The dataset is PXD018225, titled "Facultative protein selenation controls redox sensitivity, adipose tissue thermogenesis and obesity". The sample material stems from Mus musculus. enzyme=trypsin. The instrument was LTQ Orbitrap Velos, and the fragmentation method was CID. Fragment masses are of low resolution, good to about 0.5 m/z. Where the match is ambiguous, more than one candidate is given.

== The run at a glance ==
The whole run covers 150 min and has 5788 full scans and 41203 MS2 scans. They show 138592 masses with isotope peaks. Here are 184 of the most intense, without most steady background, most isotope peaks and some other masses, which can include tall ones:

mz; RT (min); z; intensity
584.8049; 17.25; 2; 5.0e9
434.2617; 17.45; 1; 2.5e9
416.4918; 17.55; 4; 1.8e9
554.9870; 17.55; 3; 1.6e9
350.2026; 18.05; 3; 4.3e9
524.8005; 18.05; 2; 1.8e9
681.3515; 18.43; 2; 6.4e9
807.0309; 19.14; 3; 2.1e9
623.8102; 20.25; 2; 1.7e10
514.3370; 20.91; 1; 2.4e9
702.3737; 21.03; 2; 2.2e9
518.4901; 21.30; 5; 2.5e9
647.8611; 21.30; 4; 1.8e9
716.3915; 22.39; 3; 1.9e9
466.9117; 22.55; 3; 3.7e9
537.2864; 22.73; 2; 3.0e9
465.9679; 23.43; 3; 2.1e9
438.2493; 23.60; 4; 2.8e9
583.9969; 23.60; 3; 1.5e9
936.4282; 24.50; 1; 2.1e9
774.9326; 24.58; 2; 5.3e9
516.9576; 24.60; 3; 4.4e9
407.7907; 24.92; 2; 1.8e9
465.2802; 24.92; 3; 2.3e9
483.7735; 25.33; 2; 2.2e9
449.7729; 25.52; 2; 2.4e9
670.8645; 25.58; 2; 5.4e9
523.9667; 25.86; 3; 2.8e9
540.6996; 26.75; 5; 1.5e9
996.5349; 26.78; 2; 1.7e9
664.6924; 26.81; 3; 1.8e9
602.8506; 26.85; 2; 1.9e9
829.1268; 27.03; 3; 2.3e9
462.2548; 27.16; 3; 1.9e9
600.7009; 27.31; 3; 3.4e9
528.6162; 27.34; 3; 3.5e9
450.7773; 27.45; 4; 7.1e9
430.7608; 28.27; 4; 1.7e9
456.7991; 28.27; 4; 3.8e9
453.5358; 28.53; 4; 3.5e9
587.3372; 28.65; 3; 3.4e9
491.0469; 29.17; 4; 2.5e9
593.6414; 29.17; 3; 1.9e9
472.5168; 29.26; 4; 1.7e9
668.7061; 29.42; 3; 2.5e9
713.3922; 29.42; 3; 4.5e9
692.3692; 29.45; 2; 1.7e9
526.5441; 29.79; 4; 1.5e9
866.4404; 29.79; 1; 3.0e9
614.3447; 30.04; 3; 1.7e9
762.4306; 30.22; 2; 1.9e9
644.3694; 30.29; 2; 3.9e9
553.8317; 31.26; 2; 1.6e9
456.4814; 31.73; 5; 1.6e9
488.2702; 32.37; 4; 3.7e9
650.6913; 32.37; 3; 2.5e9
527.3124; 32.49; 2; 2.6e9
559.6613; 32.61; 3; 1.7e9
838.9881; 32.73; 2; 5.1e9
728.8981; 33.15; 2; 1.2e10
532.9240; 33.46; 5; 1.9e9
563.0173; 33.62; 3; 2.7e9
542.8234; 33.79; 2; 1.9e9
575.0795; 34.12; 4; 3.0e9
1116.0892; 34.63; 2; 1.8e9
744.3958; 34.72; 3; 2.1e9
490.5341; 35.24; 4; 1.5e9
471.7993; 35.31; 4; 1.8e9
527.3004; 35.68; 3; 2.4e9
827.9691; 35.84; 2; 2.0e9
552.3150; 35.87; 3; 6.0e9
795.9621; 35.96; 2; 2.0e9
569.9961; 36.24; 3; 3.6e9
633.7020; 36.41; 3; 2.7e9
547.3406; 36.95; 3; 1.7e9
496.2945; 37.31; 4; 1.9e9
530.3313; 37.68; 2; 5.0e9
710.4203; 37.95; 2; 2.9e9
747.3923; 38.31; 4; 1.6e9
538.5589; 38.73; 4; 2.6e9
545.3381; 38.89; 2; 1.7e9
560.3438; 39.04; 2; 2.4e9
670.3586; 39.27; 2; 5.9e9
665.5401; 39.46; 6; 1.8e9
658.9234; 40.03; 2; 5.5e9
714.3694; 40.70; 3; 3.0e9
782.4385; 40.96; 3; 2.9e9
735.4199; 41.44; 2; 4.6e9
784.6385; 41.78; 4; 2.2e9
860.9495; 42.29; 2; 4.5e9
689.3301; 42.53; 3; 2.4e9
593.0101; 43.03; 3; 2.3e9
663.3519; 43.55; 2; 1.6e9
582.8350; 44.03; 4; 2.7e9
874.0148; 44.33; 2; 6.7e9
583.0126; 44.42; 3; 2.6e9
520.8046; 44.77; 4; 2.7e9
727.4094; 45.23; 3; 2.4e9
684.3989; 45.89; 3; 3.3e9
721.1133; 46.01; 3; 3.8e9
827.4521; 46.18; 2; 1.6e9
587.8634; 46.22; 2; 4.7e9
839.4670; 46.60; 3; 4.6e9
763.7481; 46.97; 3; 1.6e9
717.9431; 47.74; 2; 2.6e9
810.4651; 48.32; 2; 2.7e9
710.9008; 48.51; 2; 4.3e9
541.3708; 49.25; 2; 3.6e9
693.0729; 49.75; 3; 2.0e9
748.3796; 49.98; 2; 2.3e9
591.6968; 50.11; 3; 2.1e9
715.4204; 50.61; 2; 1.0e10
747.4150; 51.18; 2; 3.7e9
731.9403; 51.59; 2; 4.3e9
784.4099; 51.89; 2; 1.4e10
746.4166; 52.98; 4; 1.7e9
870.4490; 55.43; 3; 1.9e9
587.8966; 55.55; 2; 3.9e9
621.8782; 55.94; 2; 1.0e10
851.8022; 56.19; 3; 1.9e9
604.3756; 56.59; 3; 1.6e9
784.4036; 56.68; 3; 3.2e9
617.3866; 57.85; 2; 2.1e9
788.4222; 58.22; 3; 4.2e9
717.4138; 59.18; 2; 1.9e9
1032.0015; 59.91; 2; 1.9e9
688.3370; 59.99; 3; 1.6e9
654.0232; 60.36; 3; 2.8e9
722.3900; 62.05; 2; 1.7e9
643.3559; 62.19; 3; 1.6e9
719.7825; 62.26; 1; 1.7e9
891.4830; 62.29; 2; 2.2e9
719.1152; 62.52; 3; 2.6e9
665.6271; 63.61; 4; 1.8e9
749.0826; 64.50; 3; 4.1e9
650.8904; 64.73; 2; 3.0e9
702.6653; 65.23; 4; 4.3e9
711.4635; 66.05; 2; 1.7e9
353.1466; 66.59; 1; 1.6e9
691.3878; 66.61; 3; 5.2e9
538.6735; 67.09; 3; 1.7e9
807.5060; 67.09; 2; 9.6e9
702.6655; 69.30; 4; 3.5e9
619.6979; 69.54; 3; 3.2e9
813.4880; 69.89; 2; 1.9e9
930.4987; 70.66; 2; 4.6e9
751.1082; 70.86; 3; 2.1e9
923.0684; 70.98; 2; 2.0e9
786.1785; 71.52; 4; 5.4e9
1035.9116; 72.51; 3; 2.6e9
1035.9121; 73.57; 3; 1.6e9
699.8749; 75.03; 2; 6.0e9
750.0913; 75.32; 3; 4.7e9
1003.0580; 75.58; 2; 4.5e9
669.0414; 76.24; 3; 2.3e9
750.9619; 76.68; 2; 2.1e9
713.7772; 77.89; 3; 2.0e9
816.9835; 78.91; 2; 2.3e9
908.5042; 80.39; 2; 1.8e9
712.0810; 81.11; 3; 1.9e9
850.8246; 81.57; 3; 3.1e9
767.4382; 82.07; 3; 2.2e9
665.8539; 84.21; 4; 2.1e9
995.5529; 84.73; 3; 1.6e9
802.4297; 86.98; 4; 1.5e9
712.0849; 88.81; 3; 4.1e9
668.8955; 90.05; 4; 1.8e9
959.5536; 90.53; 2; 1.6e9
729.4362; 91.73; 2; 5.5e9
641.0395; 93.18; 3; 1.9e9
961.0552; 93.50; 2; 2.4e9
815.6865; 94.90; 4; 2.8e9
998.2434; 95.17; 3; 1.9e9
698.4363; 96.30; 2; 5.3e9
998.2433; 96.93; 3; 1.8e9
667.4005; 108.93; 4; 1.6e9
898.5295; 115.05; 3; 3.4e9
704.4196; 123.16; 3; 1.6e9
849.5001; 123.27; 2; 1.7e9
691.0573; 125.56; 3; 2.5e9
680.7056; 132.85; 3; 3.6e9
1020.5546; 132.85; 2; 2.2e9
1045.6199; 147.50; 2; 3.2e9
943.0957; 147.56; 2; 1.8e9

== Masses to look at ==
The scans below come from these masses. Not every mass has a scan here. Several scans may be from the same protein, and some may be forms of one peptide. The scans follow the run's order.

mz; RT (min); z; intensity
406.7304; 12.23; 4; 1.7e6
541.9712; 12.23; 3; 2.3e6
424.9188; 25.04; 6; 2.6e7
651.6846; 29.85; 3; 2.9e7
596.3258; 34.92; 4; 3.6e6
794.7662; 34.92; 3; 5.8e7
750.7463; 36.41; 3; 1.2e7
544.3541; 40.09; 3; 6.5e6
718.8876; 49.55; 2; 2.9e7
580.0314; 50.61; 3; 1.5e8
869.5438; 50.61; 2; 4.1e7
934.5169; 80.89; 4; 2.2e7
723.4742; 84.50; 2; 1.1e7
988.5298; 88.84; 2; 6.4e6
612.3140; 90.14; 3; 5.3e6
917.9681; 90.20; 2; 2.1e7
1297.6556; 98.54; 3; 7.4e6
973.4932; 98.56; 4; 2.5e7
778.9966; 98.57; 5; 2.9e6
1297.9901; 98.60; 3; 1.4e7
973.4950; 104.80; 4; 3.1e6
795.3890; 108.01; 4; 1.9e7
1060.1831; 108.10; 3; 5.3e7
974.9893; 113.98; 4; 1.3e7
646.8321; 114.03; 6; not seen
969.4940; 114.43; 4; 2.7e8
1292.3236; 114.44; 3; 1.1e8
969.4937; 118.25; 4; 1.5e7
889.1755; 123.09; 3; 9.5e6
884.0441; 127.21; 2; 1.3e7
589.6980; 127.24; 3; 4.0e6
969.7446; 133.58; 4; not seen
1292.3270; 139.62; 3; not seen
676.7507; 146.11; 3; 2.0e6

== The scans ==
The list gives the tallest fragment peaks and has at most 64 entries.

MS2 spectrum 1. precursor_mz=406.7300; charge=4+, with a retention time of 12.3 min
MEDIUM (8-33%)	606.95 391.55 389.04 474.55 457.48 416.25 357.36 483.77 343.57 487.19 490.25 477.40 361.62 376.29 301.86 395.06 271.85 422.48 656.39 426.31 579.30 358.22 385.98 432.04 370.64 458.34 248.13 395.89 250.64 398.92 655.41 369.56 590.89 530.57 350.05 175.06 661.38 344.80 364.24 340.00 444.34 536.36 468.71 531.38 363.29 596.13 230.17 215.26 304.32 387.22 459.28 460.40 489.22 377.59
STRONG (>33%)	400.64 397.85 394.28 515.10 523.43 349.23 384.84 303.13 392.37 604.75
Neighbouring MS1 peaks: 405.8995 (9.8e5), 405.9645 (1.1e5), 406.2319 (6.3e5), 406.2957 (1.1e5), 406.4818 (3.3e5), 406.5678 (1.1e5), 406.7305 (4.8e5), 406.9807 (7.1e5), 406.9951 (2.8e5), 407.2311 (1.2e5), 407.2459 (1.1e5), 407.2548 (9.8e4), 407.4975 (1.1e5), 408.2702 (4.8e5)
Possible peptides:
1. (tmt)-RREPYNYLQR | confident, 99%
Protein: Prolyl 3-hydroxylase 3 (P3h3, Q8CG70)
Peak identities: 175.06 y1, 271.85 b2²⁺, 303.13 y2, 349.23 b6³⁺, 384.84 b4²⁺, 416.25 y3, 477.40 y7²⁺, 523.43 b6²⁺, 579.30 y4, 604.75 b7²⁺, 661.38 b8²⁺

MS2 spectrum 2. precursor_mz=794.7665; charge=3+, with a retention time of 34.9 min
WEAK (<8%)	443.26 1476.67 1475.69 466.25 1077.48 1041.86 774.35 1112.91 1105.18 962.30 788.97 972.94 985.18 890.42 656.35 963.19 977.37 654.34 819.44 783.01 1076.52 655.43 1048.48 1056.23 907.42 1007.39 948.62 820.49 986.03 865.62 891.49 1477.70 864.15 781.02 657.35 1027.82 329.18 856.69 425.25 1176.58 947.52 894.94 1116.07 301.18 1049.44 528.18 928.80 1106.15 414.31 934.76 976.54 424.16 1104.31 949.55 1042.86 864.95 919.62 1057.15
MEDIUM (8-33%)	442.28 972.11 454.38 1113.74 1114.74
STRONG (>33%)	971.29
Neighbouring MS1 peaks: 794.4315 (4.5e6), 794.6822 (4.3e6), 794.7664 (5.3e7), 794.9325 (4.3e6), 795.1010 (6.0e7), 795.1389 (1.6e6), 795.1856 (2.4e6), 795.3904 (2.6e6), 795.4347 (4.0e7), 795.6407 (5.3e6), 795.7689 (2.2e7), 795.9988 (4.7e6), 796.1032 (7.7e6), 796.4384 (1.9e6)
Possible peptides:
1. (tmt)-ALNQYQTQLGEPRPDLGPR | confident, 99%
Protein: Prolyl 3-hydroxylase 3 (P3h3, Q8CG70)
Peak identities: 442.28 y4, 443.26 y4 13C, 454.38 y8²⁺, 654.34 y6, 656.35 b4, 657.35 b4 13C, 788.97 prec-H2O³⁺, 819.44 b5, 890.42 y8-NH3, 891.49 y8-NH3 13C, 971.29 b15²⁺, 985.18 y17²⁺, 1041.86 y18²⁺, 1475.69 b11

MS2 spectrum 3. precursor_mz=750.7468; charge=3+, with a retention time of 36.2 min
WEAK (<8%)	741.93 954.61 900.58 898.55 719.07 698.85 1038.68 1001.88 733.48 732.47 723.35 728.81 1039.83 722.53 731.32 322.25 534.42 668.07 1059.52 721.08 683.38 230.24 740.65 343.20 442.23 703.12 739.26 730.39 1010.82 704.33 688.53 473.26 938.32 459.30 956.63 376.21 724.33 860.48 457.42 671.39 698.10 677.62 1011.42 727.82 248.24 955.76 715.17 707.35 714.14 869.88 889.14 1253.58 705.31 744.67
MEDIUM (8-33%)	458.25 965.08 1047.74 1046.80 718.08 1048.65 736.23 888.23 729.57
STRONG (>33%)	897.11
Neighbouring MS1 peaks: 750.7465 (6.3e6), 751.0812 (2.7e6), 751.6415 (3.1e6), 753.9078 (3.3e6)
Possible peptides:
1. (tmt)-LDPQTNSSQIK(tmt)EEFR | confident, 99%
Protein: Receptor-type tyrosine-protein phosphatase mu (Ptprm, P28828)
Peak identities: 322.25 y2, 343.20 b1, 458.25 b2, 459.30 b2 13C, 683.38 b4, 888.23 y13-H2O²⁺, 897.11 y13²⁺, 898.55 b6, 900.58 b12²⁺, 954.61 y14²⁺, 965.08 b13²⁺, 1038.68 b14²⁺

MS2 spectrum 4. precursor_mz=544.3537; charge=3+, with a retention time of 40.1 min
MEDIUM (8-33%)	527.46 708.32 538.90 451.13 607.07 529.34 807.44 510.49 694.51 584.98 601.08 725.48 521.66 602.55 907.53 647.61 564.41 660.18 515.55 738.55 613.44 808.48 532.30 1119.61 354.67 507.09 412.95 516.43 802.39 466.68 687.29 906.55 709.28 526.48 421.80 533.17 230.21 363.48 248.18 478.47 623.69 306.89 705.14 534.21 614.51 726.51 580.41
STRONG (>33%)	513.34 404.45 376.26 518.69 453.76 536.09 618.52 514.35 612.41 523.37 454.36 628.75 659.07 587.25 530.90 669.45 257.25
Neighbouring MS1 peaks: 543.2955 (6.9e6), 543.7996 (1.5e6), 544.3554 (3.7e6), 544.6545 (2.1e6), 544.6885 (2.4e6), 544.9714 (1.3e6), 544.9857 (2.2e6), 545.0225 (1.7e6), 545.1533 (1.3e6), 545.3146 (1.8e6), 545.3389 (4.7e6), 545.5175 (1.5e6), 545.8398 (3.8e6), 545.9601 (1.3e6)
Possible peptides:
1. (tmt)-PGPVQVVLVHK(tmt) | confident, 99%
Protein: Atlastin-3 (Atl3, Q91YH5)
Peak identities: 257.25 y2²⁺, 306.89 y3²⁺, 354.67 b5²⁺, 363.48 y4²⁺, 376.26 y1, 404.45 b6²⁺, 412.95 y5²⁺, 453.76 b7²⁺, 510.49 b8²⁺, 513.34 y2, 526.48 y7²⁺, 580.41 b4, 612.41 y3, 613.44 y3 13C, 628.75 b10²⁺, 708.32 b5, 709.28 b5 13C, 725.48 y4, 726.51 y4 13C, 807.44 b6, 906.55 b7

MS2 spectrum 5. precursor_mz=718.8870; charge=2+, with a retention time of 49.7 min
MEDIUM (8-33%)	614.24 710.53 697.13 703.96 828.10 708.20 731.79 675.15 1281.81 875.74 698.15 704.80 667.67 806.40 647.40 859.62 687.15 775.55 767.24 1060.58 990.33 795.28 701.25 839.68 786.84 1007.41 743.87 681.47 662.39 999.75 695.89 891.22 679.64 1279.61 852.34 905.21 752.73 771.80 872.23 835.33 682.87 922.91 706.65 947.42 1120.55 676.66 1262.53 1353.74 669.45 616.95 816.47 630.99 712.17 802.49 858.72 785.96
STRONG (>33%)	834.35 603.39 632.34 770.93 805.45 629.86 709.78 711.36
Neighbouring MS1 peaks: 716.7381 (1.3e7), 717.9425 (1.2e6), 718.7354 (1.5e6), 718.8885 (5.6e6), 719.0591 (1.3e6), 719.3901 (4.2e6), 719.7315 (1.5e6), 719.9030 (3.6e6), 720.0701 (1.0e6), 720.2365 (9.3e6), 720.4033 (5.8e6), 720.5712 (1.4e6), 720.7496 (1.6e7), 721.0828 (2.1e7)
Possible peptides:
1. (tmt)-SLSDSDLLAMR | confident, 99%
Protein: Exostosin-like 3 (Extl3, Q9WVL6)
Peak identities: 603.39 y5, 614.24 b4-H2O, 632.34 b4, 709.78 prec-H2O²⁺, 805.45 y7, 806.40 y7 13C, 816.47 b6-H2O, 834.35 b6, 835.33 b6 13C, 947.42 b7, 1007.41 y9, 1060.58 b8, 1120.55 y10, 1262.53 b10

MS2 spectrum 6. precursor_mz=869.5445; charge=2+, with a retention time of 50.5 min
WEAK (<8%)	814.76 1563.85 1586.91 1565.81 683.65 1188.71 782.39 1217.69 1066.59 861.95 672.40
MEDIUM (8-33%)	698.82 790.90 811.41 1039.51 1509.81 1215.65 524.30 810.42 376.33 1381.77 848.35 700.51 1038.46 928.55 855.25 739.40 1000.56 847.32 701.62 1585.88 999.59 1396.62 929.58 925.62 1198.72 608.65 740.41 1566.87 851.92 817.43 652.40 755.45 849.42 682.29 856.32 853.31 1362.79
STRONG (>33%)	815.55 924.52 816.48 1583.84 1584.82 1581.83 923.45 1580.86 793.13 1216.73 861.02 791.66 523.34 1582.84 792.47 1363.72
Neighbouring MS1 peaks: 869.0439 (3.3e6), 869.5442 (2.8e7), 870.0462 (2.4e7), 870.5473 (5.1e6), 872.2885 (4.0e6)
Possible peptides:
1. (tmt)-LK(tmt)DIASEFK(tmt) | confident, 99%
Protein: Atlastin-3 (Atl3, Q91YH5)
Peak identities: 376.33 y1, 523.34 y2, 524.30 y2 13C, 652.40 y3, 672.40 a2, 683.65 b2-NH3, 698.82 y8²⁺, 700.51 b2, 739.40 y4, 810.42 y5, 815.55 b3, 923.45 y6, 928.55 b4, 929.58 b4 13C, 999.59 b5, 1038.46 y7, 1198.72 b7-NH3, 1215.65 b7, 1362.79 b8

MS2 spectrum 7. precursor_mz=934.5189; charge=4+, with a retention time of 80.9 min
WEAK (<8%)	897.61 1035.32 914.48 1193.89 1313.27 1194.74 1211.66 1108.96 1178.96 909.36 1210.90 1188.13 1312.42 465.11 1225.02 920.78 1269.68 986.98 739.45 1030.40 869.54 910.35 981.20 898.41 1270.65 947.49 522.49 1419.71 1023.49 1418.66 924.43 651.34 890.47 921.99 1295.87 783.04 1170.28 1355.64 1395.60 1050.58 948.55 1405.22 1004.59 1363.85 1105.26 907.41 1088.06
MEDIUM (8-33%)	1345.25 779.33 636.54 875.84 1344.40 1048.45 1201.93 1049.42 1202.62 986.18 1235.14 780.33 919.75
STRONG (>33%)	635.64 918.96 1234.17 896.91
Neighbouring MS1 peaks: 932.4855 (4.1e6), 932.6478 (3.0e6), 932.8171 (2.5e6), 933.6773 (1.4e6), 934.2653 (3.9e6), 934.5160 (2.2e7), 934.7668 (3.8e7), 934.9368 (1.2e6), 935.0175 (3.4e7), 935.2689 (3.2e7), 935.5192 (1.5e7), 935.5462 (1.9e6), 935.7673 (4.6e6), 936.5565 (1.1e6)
Possible peptides:
1. (tmt)-EEYQPATPGLGM(ox)FVEVK(tmt)DPEDK(tmt)VILAR | confident, 99%
Protein: Transmembrane emp24 domain-containing protein 9 (Tmed9, Q99KF1)
Peak identities: 635.64 y9²⁺, 651.34 b3, 779.33 b4, 780.33 b4 13C, 896.91 y20³⁺, 947.49 b6, 948.55 b6 13C, 1035.32 y14²⁺, 1048.45 b7, 1049.42 b7 13C, 1201.93 y17-H2O²⁺, 1202.62 b9, 1210.90 y17²⁺, 1269.68 y9, 1270.65 y9 13C, 1295.87 y19²⁺, 1344.40 y20²⁺, 1355.64 b11-NH3

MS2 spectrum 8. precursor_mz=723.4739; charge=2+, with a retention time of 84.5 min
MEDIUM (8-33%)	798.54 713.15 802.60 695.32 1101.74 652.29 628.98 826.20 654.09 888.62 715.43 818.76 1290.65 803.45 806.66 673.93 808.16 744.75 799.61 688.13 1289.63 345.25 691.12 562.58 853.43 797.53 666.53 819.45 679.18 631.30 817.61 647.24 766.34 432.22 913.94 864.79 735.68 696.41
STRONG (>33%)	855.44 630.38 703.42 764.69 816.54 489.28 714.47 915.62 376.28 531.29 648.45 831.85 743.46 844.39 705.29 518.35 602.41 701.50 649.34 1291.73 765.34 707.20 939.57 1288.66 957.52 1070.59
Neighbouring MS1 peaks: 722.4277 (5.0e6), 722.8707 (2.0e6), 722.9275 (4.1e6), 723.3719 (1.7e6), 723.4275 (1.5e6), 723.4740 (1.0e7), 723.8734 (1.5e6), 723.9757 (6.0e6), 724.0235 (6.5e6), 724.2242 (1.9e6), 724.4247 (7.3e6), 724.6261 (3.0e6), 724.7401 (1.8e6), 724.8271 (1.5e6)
Possible peptides:
1. (tmt)-DSVVLTLLK(tmt) | confident, 99%
Protein: Centromere/kinetochore protein zw10 homolog (Zw10, O54692)
Peak identities: 345.25 b1, 376.28 y1, 432.22 b2, 489.28 y2, 531.29 b3, 602.41 y3, 630.38 b4, 631.30 b4 13C, 703.42 y4, 714.47 prec-H2O²⁺, 743.46 b5, 816.54 y5, 817.61 y5 13C, 844.39 b6, 915.62 y6, 939.57 b7-H2O, 957.52 b7, 1070.59 b8, 1101.74 y8

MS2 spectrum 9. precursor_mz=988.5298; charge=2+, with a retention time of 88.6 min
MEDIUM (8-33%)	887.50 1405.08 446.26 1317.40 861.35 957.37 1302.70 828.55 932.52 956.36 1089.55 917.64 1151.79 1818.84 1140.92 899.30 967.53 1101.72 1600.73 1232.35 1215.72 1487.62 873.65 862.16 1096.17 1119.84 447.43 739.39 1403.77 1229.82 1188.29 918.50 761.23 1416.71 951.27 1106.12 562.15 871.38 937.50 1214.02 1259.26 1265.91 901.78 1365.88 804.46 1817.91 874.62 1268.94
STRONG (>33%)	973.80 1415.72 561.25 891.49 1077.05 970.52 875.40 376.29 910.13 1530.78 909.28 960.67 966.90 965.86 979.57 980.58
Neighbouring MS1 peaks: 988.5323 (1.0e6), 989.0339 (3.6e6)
Possible peptides:
1. (tmt)-TDDLSNDVC(nem)AVLK(tmt) | confident, 99%
Protein: Serine/threonine-protein kinase N2 (Pkn2, Q8BWW9)
Peak identities: 376.29 y1, 446.26 b2, 561.25 b3, 562.15 b3 13C, 761.23 b5, 875.40 b6, 887.50 y5, 979.57 prec-H2O²⁺, 1089.55 b8, 1101.72 y7, 1215.72 y8, 1302.70 y9, 1415.72 y10, 1416.71 y10 13C, 1487.62 b11, 1530.78 y11, 1600.73 b12

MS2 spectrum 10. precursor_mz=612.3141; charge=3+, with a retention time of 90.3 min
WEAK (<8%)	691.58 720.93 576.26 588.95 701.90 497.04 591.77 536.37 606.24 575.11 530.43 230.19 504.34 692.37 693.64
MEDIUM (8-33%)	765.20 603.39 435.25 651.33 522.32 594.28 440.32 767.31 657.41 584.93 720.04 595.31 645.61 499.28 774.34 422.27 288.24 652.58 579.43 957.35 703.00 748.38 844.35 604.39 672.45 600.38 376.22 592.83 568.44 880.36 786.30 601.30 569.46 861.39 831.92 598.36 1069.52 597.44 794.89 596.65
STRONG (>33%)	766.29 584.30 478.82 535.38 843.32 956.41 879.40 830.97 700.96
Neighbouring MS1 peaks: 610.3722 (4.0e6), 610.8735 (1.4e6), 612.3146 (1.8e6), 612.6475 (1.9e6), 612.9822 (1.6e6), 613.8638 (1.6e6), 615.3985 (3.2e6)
Possible peptides:
1. (tmt)-AC(nem)ADAGLLDESFLR | confident, 99%
Protein: Ubiquitin conjugation factor E4 B (Ube4b, Q9ES00)
Peak identities: 288.24 y2, 435.25 y3, 440.32 y7²⁺, 478.82 b7²⁺, 497.04 y8²⁺, 504.34 y4-H2O, 522.32 y4, 535.38 b8²⁺, 592.83 b9²⁺, 600.38 b3, 606.24 prec-H2O³⁺, 651.33 y5, 657.41 b10²⁺, 700.96 b11²⁺, 766.29 y6, 767.31 y6 13C, 774.34 b12²⁺, 786.30 b5, 830.97 b13²⁺, 843.32 b6, 844.35 b6 13C, 861.39 y7-H2O, 879.40 y7, 880.36 y7 13C, 956.41 b7, 957.35 b7 13C, 1069.52 b8

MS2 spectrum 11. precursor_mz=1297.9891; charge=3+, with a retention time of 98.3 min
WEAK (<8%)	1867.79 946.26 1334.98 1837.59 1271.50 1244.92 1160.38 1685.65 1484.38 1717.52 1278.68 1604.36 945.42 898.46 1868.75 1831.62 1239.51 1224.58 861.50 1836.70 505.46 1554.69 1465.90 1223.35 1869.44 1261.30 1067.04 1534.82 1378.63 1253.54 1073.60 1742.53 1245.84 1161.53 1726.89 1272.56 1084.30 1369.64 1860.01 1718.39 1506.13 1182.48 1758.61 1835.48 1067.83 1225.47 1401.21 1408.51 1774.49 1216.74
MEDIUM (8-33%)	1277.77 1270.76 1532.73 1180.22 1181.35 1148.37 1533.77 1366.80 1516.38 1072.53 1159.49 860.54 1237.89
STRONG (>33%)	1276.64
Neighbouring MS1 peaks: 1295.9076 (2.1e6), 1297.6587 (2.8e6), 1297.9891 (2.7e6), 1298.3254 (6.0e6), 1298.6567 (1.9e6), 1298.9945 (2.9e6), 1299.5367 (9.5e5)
Possible peptides:
1. (tmt)-DIYYNNM(ox)EEIC(nem)GGEK(tmt)PYLSPDILEEK(tmt) at M+1 | fairly confident, 95%
Protein: Atlastin-3 (Atl3, Q91YH5)
Peak identities: 860.54 y5, 861.50 y5 13C, 898.46 b5, 1067.04 y15²⁺, 1072.53 y7, 1073.60 y7 13C, 1159.49 b7 or y8, 1180.22 b15²⁺, 1237.89 y17²⁺, 1271.50 b8-NH3, 1366.80 y19²⁺ or b18²⁺, 1516.38 b21²⁺, 1532.73 y11, 1533.77 y11 13C, 1758.61 b11

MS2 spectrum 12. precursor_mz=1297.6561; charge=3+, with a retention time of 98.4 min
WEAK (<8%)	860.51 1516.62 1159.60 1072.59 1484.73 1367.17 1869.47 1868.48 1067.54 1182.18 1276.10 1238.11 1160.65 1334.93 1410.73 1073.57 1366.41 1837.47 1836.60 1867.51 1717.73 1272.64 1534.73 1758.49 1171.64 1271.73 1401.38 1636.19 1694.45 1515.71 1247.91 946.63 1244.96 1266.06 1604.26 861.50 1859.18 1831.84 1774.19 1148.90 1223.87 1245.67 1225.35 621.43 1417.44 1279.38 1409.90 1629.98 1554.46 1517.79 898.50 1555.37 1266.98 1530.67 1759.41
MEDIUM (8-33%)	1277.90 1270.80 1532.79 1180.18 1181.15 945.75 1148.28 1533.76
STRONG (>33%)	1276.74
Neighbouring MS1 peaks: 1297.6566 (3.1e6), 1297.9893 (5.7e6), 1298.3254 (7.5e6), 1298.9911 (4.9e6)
Possible peptides:
1. (tmt)-DIYYNNM(ox)EEIC(nem)GGEK(tmt)PYLSPDILEEK(tmt) | confident, 99%
Protein: Atlastin-3 (Atl3, Q91YH5)
Peak identities: 621.43 b3, 860.51 y5, 861.50 y5 13C, 898.50 b5, 945.75 y12²⁺, 1072.59 y7, 1073.57 y7 13C, 1180.18 b15²⁺, 1272.64 y9, 1530.67 b10, 1532.79 y11, 1533.76 y11 13C, 1554.46 y22²⁺, 1758.49 b25²⁺

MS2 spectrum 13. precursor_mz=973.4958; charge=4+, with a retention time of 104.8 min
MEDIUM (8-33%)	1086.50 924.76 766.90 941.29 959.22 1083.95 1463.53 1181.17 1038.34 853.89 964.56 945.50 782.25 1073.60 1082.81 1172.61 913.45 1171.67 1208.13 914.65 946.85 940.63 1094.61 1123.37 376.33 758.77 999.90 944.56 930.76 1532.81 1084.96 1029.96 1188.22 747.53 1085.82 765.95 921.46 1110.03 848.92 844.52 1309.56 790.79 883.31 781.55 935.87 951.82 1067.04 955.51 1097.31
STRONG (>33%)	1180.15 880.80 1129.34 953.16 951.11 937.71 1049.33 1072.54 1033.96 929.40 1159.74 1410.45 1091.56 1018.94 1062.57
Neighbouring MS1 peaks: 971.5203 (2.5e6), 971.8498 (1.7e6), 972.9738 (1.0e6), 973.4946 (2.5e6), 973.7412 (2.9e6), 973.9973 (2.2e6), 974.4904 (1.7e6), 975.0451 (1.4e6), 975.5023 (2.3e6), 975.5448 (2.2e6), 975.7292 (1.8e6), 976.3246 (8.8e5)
The same neutral mass as scan 12, at another charge, but 6 min later. Recurring here: scan 12's b15²⁺, y7 and y11.
Possible peptides:
1. (tmt)-DIYYNNM(ox)EEIC(nem)GGEK(tmt)PYLSPDILEEK(tmt) | fairly confident, 90%
Protein: Atlastin-3 (Atl3, Q91YH5)
Peak identities: 376.33 y1, 747.53 y4, 766.90 y11²⁺, 1067.04 y15²⁺, 1072.54 y7, 1073.60 y7 13C, 1159.74 y8, 1180.15 b15²⁺, 1410.45 b19²⁺, 1532.81 y11

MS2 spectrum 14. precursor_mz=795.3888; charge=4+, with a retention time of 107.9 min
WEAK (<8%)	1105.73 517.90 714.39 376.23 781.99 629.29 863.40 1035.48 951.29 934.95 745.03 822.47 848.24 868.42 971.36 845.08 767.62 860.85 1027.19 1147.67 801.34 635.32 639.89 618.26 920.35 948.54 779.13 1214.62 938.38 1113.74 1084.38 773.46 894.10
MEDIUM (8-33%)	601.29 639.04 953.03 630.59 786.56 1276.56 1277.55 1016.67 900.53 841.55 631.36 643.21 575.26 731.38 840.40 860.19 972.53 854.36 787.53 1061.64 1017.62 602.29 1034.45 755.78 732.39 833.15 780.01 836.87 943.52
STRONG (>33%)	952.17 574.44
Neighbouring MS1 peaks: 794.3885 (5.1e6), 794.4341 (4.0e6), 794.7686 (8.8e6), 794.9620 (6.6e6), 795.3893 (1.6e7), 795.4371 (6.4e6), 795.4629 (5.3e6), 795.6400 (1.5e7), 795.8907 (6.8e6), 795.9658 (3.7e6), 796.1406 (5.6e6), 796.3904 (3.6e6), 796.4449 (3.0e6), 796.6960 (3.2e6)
Possible peptides:
1. (tmt)-AQFTDAGNLEPETSLDPQSFSLPTC(nem)R | fairly confident, 90%
Protein: Centromere/kinetochore protein zw10 homolog (Zw10, O54692)
Peak identities: 574.44 b9²⁺, 601.29 y4, 602.29 y4 13C, 714.39 y5, 745.03 y12²⁺, 801.34 y6, 836.87 b14-H2O²⁺, 863.40 b6, 920.35 b7, 948.54 y7, 952.17 y16²⁺, 1016.67 y17²⁺, 1034.45 b8, 1147.67 b9, 1276.56 b10, 1277.55 b10 13C

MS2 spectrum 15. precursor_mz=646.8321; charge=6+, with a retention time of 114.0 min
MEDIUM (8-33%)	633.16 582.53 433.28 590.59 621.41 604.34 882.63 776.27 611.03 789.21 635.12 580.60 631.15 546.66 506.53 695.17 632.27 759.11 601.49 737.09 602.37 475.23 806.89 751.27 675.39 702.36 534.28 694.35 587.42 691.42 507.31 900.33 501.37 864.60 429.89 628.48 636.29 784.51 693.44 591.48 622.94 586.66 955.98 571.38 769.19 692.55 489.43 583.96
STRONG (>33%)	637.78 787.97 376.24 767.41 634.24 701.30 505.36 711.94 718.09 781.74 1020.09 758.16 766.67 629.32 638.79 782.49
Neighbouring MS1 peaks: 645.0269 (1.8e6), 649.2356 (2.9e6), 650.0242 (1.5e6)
Possible peptides:
1. (tmt)-DIYYNNMEEIC(nem)GGEK(tmt)PYLSPDILEEK(tmt) at M+1 | fairly confident, 90%
Protein: Atlastin-3 (Atl3, Q91YH5)
Peak identities: 376.24 y1, 505.36 y2, 506.53 y2 13C, 621.41 b3, 634.24 y3, 635.12 y3 13C, 711.94 y15³⁺, 784.51 b4, 787.97 y16³⁺

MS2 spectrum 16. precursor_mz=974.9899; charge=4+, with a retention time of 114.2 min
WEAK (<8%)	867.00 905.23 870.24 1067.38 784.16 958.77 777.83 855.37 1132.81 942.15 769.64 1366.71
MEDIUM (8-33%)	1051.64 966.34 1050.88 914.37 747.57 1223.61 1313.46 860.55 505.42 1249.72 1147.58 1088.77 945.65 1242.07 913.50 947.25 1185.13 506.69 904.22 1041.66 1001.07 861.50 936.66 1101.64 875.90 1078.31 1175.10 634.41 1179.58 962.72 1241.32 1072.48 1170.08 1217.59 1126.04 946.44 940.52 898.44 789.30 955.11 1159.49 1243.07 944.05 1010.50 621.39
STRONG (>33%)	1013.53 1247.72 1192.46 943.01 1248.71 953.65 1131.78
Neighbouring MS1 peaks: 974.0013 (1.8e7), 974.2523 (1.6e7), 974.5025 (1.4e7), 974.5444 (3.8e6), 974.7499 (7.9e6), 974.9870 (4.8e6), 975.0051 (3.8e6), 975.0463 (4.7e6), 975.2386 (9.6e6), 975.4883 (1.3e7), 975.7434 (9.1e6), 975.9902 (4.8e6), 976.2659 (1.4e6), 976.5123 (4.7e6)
Compared with scan 12, the neutral mass is about 5.98 Da heavier. Recurring here: scan 12's b3, b5, y5 and y12²⁺.
Possible peptides:
1. (tmt)-DIYYNNMEEIC(nem)GGEK(tmt)PYLSPDILEEK(tmt) and a sodium ion in place of a proton (+21.982 Da), position not fixed by the fragments | fairly confident, 90%
Protein: Atlastin-3 (Atl3, Q91YH5)
Peak identities: 505.42 y2, 621.39 b3, 634.41 y3, 747.57 y4, 860.55 y5, 898.44 b5, 945.65 y12²⁺, 958.77 y6-NH3, 962.72 y20³⁺, 1078.31 y15²⁺, 1147.58 y24³⁺, 1192.46 y16²⁺, 1313.46 y18²⁺ or b17²⁺

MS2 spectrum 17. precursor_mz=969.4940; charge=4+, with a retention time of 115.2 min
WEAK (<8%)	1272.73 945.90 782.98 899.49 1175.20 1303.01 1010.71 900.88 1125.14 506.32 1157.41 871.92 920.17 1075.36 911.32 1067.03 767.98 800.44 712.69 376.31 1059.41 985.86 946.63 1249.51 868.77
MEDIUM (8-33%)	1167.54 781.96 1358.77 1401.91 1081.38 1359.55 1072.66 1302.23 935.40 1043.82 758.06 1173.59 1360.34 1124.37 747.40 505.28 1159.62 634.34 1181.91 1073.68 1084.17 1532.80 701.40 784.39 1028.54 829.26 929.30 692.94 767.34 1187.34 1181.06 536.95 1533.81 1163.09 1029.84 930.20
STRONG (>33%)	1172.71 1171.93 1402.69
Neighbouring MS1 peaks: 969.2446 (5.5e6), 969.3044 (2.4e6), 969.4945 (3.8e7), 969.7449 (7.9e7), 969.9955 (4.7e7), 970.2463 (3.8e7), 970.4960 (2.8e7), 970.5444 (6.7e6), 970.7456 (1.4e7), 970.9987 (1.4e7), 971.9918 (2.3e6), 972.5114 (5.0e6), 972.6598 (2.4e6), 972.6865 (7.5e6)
Relative to scan 12, the neutral mass is about 16.00 Da lighter. Shared peaks include scan 12's y7, y9 and y11. Moved by the same mass, divided by the ion's charge: scan 12's b15²⁺ to 1171.93.
Possible peptides:
1. (tmt)-DIYYNNMEEIC(nem)GGEK(tmt)PYLSPDILEEK(tmt) | confident, 99%
Protein: Atlastin-3 (Atl3, Q91YH5)
Peak identities: 376.31 y1, 505.28 y2, 506.32 y2 13C, 536.95 y7²⁺, 634.34 y3, 692.94 y14³⁺, 701.40 b9²⁺, 747.40 y4, 758.06 b10²⁺ or y11-H2O²⁺, 784.39 b4, 868.77 y18³⁺, 929.30 b13²⁺, 1067.03 y15²⁺, 1072.66 y7, 1073.68 y7 13C, 1159.62 y8, 1163.09 b15-H2O²⁺, 1171.93 b15²⁺, 1181.06 y16²⁺, 1272.73 y9, 1302.23 b17²⁺ or y18²⁺, 1358.77 b18²⁺, 1532.80 y11, 1533.81 y11 13C

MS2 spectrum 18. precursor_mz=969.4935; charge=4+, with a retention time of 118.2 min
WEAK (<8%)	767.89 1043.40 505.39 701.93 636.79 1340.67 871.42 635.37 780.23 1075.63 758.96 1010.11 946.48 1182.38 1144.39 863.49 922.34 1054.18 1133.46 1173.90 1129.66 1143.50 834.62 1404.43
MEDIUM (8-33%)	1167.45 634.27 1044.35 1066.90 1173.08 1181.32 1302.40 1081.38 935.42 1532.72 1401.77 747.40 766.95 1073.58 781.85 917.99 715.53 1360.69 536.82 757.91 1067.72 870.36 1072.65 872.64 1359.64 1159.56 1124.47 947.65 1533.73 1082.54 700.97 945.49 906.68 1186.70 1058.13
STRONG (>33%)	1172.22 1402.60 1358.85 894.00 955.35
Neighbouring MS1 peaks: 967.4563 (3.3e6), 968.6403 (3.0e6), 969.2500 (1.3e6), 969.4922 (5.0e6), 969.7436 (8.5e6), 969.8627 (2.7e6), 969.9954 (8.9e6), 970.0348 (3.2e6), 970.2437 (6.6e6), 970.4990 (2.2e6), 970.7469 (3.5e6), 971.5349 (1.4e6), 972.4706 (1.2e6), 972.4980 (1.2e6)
The same precursor as scan 17, but 3 min later. Shared peaks include scan 17's y3, y4, y7, y7²⁺, y8, y11, y15²⁺ and y16²⁺.
Possible peptides:
1. (tmt)-DIYYNNMEEIC(nem)GGEK(tmt)PYLSPDILEEK(tmt) | confident, 99%
Protein: Atlastin-3 (Atl3, Q91YH5)
Peak identities: 505.39 y2, 536.82 y7²⁺, 634.27 y3, 635.37 y3 13C, 747.40 y4, 766.95 y11²⁺, 870.36 a5, 945.49 y12²⁺, 955.35 y20³⁺, 1010.11 y13²⁺, 1058.13 y15-H2O²⁺, 1066.90 y15²⁺, 1072.65 y7, 1143.50 b7, 1159.56 y8, 1172.22 b15²⁺, 1181.32 y16²⁺, 1302.40 y18²⁺ or b17²⁺, 1358.85 b18²⁺, 1402.60 b19²⁺, 1532.72 y11, 1533.73 y11 13C

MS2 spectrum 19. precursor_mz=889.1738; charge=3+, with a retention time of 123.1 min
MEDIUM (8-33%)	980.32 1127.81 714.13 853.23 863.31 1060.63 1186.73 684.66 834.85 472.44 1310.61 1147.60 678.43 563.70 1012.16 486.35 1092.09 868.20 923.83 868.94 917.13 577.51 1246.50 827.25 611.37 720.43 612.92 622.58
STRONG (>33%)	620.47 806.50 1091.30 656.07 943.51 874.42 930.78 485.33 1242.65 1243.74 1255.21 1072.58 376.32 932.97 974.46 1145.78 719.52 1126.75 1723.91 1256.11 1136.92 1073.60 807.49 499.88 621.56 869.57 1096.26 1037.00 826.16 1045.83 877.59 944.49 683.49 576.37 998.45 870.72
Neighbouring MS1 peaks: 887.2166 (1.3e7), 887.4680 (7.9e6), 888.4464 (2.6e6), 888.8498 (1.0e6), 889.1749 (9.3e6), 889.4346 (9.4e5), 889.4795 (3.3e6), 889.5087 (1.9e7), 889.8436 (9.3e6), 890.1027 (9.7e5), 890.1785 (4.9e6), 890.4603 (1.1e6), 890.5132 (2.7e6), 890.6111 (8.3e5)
Possible peptides:
1. (tmt)-ALAPTWEQLALGLEHSE(me)TVK(tmt) | fairly confident, 90%
Protein: Thioredoxin domain-containing protein 5 (Txndc5, Q91W90)
Peak identities: 376.32 y1, 472.44 y6²⁺, 485.33 b3, 486.35 b3 13C, 576.37 y3, 656.07 b10²⁺, 678.43 y10²⁺, 683.49 b5, 714.13 y11²⁺, 719.52 y4, 720.43 y4 13C, 806.50 y5, 807.49 y5 13C, 834.85 y13²⁺, 853.23 b14-H2O²⁺, 869.57 b6, 930.78 b15²⁺, 943.51 y6, 944.49 y6 13C, 974.46 b16²⁺, 998.45 b7, 1045.83 b17²⁺, 1072.58 y7, 1073.60 y7 13C, 1091.30 y17²⁺, 1096.26 b18²⁺, 1126.75 y18²⁺, 1145.78 b19²⁺, 1242.65 y9, 1310.61 b10

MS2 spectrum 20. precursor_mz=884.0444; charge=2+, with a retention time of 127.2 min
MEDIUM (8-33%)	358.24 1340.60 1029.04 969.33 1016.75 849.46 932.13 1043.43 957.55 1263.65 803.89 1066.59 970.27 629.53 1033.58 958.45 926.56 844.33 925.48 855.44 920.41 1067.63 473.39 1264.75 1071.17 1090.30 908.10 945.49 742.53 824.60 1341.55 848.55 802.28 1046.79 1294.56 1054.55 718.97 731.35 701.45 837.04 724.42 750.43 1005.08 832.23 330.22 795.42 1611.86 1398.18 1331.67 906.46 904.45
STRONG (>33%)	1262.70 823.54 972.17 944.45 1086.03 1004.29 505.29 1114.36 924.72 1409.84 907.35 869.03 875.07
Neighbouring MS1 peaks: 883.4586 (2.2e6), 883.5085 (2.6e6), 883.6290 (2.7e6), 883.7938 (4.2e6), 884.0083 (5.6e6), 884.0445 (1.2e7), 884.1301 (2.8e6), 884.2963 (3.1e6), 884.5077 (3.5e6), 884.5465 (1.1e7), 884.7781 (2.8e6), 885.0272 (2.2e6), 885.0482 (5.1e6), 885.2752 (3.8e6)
Possible peptides:
1. (tmt)-QFPVGADVPLLILR | fairly confident, 90%
Protein: Membrane-associated guanylate kinase, WW and PDZ domain-containing protein 3 (Magi3, Q9EQJ9)
Peak identities: 330.22 a1, 358.24 b1, 505.29 b2, 701.45 b4, 724.42 y6, 823.54 y7, 824.60 y7 13C, 875.07 prec-H2O²⁺, 944.45 b7, 945.49 b7 13C, 1043.43 b8, 1066.59 y10, 1067.63 y10 13C, 1262.70 y12, 1263.65 y12 13C, 1409.84 y13

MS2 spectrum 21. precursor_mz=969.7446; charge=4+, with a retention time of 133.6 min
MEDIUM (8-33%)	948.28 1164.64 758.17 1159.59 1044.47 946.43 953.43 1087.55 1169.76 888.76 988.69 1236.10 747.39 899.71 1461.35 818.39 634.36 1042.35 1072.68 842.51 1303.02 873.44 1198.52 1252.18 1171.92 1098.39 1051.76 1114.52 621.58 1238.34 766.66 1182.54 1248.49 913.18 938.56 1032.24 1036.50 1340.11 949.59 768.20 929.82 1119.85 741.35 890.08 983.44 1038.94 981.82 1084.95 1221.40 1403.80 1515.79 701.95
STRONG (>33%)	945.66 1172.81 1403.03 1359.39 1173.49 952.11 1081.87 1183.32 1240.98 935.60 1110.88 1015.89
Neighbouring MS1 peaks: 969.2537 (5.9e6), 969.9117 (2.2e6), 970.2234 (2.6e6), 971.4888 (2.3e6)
Possible peptides:
1. (tmt)-DIYYN(deam)NMEEIC(nem)GGEK(tmt)PYLSPDILEEK(tmt) | tentative, 45%
2. (tmt)-DIYYNNMEEIC(nem)GGEK(tmt)PYLSPDILEEK(tmt) at M+1 | doubtful, 25%
3. (tmt)-DIYYNN(deam)MEEIC(nem)GGEK(tmt)PYLSPDILEEK(tmt) | doubtful, 20%
Protein: Atlastin-3 (Atl3, Q91YH5)
Peak identities, taking the likeliest candidate: 634.36 y3, 747.39 y4, 842.51 y5-H2O, 945.66 y12²⁺, 1038.94 y14²⁺, 1072.68 y7, 1159.59 y8, 1172.81 b15²⁺, 1221.40 b16²⁺, 1303.02 b17²⁺, 1359.39 b18²⁺, 1403.03 b19²⁺, 1515.79 b10 or y11-NH3

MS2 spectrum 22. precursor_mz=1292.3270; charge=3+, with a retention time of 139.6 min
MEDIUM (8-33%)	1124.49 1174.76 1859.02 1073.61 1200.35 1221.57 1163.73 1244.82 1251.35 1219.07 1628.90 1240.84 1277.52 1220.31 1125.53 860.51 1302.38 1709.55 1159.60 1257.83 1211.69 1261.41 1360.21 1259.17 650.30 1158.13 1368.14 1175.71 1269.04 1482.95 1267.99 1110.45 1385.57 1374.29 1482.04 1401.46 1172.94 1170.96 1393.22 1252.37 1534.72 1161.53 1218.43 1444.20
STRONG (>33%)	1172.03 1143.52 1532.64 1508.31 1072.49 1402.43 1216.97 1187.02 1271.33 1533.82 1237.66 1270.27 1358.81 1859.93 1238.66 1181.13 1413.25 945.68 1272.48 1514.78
Same neutral mass as scan 17, in a different charge state, but 24 min later. The peaks in common include scan 17's b15²⁺, b18²⁺, y7, y8, y11 and y16²⁺.
Possible peptides:
1. (tmt)-DIYYNNMEEIC(nem)GGEK(tmt)PYLSPDILEEK(tmt) | fairly confident, 90%
Protein: Atlastin-3 (Atl3, Q91YH5)
Peak identities: 860.51 y5, 945.68 y12²⁺, 1072.49 y7, 1073.61 y7 13C, 1143.52 b7, 1159.60 y8, 1172.03 b15²⁺, 1181.13 y16²⁺, 1211.69 b16-H2O²⁺, 1237.66 y17²⁺, 1302.38 y18²⁺ or b17²⁺, 1358.81 b18²⁺, 1393.22 b19-H2O²⁺, 1401.46 b9, 1402.43 b19²⁺, 1508.31 b21²⁺, 1514.78 b10 or y11-H2O, 1532.64 y11, 1533.82 y11 13C, 1709.55 y24²⁺

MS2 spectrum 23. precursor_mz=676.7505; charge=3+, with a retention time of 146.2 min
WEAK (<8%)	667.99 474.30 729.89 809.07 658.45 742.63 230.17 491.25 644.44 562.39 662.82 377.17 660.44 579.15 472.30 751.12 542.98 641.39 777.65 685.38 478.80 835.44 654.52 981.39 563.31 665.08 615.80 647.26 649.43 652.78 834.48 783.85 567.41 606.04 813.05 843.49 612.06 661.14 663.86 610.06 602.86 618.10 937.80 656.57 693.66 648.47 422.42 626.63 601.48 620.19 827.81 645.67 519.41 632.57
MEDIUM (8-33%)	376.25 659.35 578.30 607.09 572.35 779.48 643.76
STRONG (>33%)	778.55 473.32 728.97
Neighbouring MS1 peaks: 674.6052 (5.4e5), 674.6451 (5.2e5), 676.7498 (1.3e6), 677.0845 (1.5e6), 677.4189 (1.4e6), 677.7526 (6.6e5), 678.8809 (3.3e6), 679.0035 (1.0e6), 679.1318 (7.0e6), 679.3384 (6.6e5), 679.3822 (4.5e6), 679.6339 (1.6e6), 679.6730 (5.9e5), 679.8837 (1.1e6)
Possible peptides:
1. (tmt)-ATAATVVLQAMGLVPK(tmt) | confident, 99%
Protein: Son DNA binding protein (Son, H9KV00)
Peak identities: 376.25 y1, 377.17 y1 13C, 473.32 y2 or b3, 478.80 b8²⁺, 542.98 b9²⁺, 572.35 y3, 578.30 b10²⁺, 643.76 b11²⁺, 685.38 y4, 728.97 b13²⁺, 742.63 y5, 778.55 b14²⁺ or y13²⁺

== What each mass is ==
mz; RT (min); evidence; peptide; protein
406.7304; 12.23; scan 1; (tmt)-RREPYNYLQR; P3h3
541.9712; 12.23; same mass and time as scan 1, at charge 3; (tmt)-RREPYNYLQR; P3h3
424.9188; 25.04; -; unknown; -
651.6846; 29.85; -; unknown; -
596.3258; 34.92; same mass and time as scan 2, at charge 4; (tmt)-ALNQYQTQLGEPRPDLGPR; P3h3
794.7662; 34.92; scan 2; (tmt)-ALNQYQTQLGEPRPDLGPR; P3h3
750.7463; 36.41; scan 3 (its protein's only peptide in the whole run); (tmt)-LDPQTNSSQIK(tmt)EEFR; Ptprm (rests on one peptide)
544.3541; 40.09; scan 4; (tmt)-PGPVQVVLVHK(tmt); Atl3
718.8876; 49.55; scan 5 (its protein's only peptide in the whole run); (tmt)-SLSDSDLLAMR; Extl3 (rests on one peptide)
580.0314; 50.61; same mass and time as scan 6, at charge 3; (tmt)-LK(tmt)DIASEFK(tmt); Atl3
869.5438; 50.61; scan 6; (tmt)-LK(tmt)DIASEFK(tmt); Atl3
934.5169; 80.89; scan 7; (tmt)-EEYQPATPGLGM(ox)FVEVK(tmt)DPEDK(tmt)VILAR; Tmed9
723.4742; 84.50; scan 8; (tmt)-DSVVLTLLK(tmt); Zw10
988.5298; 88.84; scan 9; (tmt)-TDDLSNDVC(nem)AVLK(tmt); Pkn2
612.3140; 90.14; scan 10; (tmt)-AC(nem)ADAGLLDESFLR; Ube4b
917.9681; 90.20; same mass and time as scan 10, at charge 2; (tmt)-AC(nem)ADAGLLDESFLR; Ube4b
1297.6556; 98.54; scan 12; (tmt)-DIYYNNM(ox)EEIC(nem)GGEK(tmt)PYLSPDILEEK(tmt); Atl3
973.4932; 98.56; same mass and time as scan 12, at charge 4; (tmt)-DIYYNNM(ox)EEIC(nem)GGEK(tmt)PYLSPDILEEK(tmt); Atl3
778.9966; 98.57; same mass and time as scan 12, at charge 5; (tmt)-DIYYNNM(ox)EEIC(nem)GGEK(tmt)PYLSPDILEEK(tmt); Atl3
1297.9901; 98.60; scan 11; (tmt)-DIYYNNM(ox)EEIC(nem)GGEK(tmt)PYLSPDILEEK(tmt) at M+1; Atl3
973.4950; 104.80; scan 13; (tmt)-DIYYNNM(ox)EEIC(nem)GGEK(tmt)PYLSPDILEEK(tmt); Atl3
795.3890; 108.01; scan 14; (tmt)-AQFTDAGNLEPETSLDPQSFSLPTC(nem)R; Zw10
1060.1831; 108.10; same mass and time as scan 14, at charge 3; (tmt)-AQFTDAGNLEPETSLDPQSFSLPTC(nem)R; Zw10
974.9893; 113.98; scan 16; (tmt)-DIYYNNMEEIC(nem)GGEK(tmt)PYLSPDILEEK(tmt) plus a sodium ion in place of a proton (+21.982 Da), site not determined; Atl3
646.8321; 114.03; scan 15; (tmt)-DIYYNNMEEIC(nem)GGEK(tmt)PYLSPDILEEK(tmt) at M+1; Atl3
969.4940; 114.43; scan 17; (tmt)-DIYYNNMEEIC(nem)GGEK(tmt)PYLSPDILEEK(tmt); Atl3
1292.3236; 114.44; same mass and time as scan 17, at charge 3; (tmt)-DIYYNNMEEIC(nem)GGEK(tmt)PYLSPDILEEK(tmt); Atl3
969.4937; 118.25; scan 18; (tmt)-DIYYNNMEEIC(nem)GGEK(tmt)PYLSPDILEEK(tmt); Atl3
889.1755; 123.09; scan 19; (tmt)-ALAPTWEQLALGLEHSE(me)TVK(tmt); Txndc5
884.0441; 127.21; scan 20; (tmt)-QFPVGADVPLLILR; Magi3
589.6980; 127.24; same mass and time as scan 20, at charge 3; (tmt)-QFPVGADVPLLILR; Magi3
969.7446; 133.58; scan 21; (tmt)-DIYYN(deam)NMEEIC(nem)GGEK(tmt)PYLSPDILEEK(tmt) (modification uncertain); Atl3
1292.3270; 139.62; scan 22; (tmt)-DIYYNNMEEIC(nem)GGEK(tmt)PYLSPDILEEK(tmt); Atl3
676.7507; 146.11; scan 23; (tmt)-ATAATVVLQAMGLVPK(tmt); Son

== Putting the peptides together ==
- Scans 1 and 2: 2 peptides of Prolyl 3-hydroxylase 3 (P3h3, Q8CG70). These scans cover residues 151-160 and 351-369 of its 732 residues.
- Scans 4, 6, 11, 12, 13, 15, 16, 17, 18, 21 and 22: 3 peptides of Atlastin-3 (Atl3, Q91YH5). These scans cover residues 24-34, 282-290 and 361-386 of its 541 residues.
- Scans 8 and 14: 2 peptides of Centromere/kinetochore protein zw10 homolog (Zw10, O54692). These scans cover residues 102-110 and 453-478 of its 779 residues.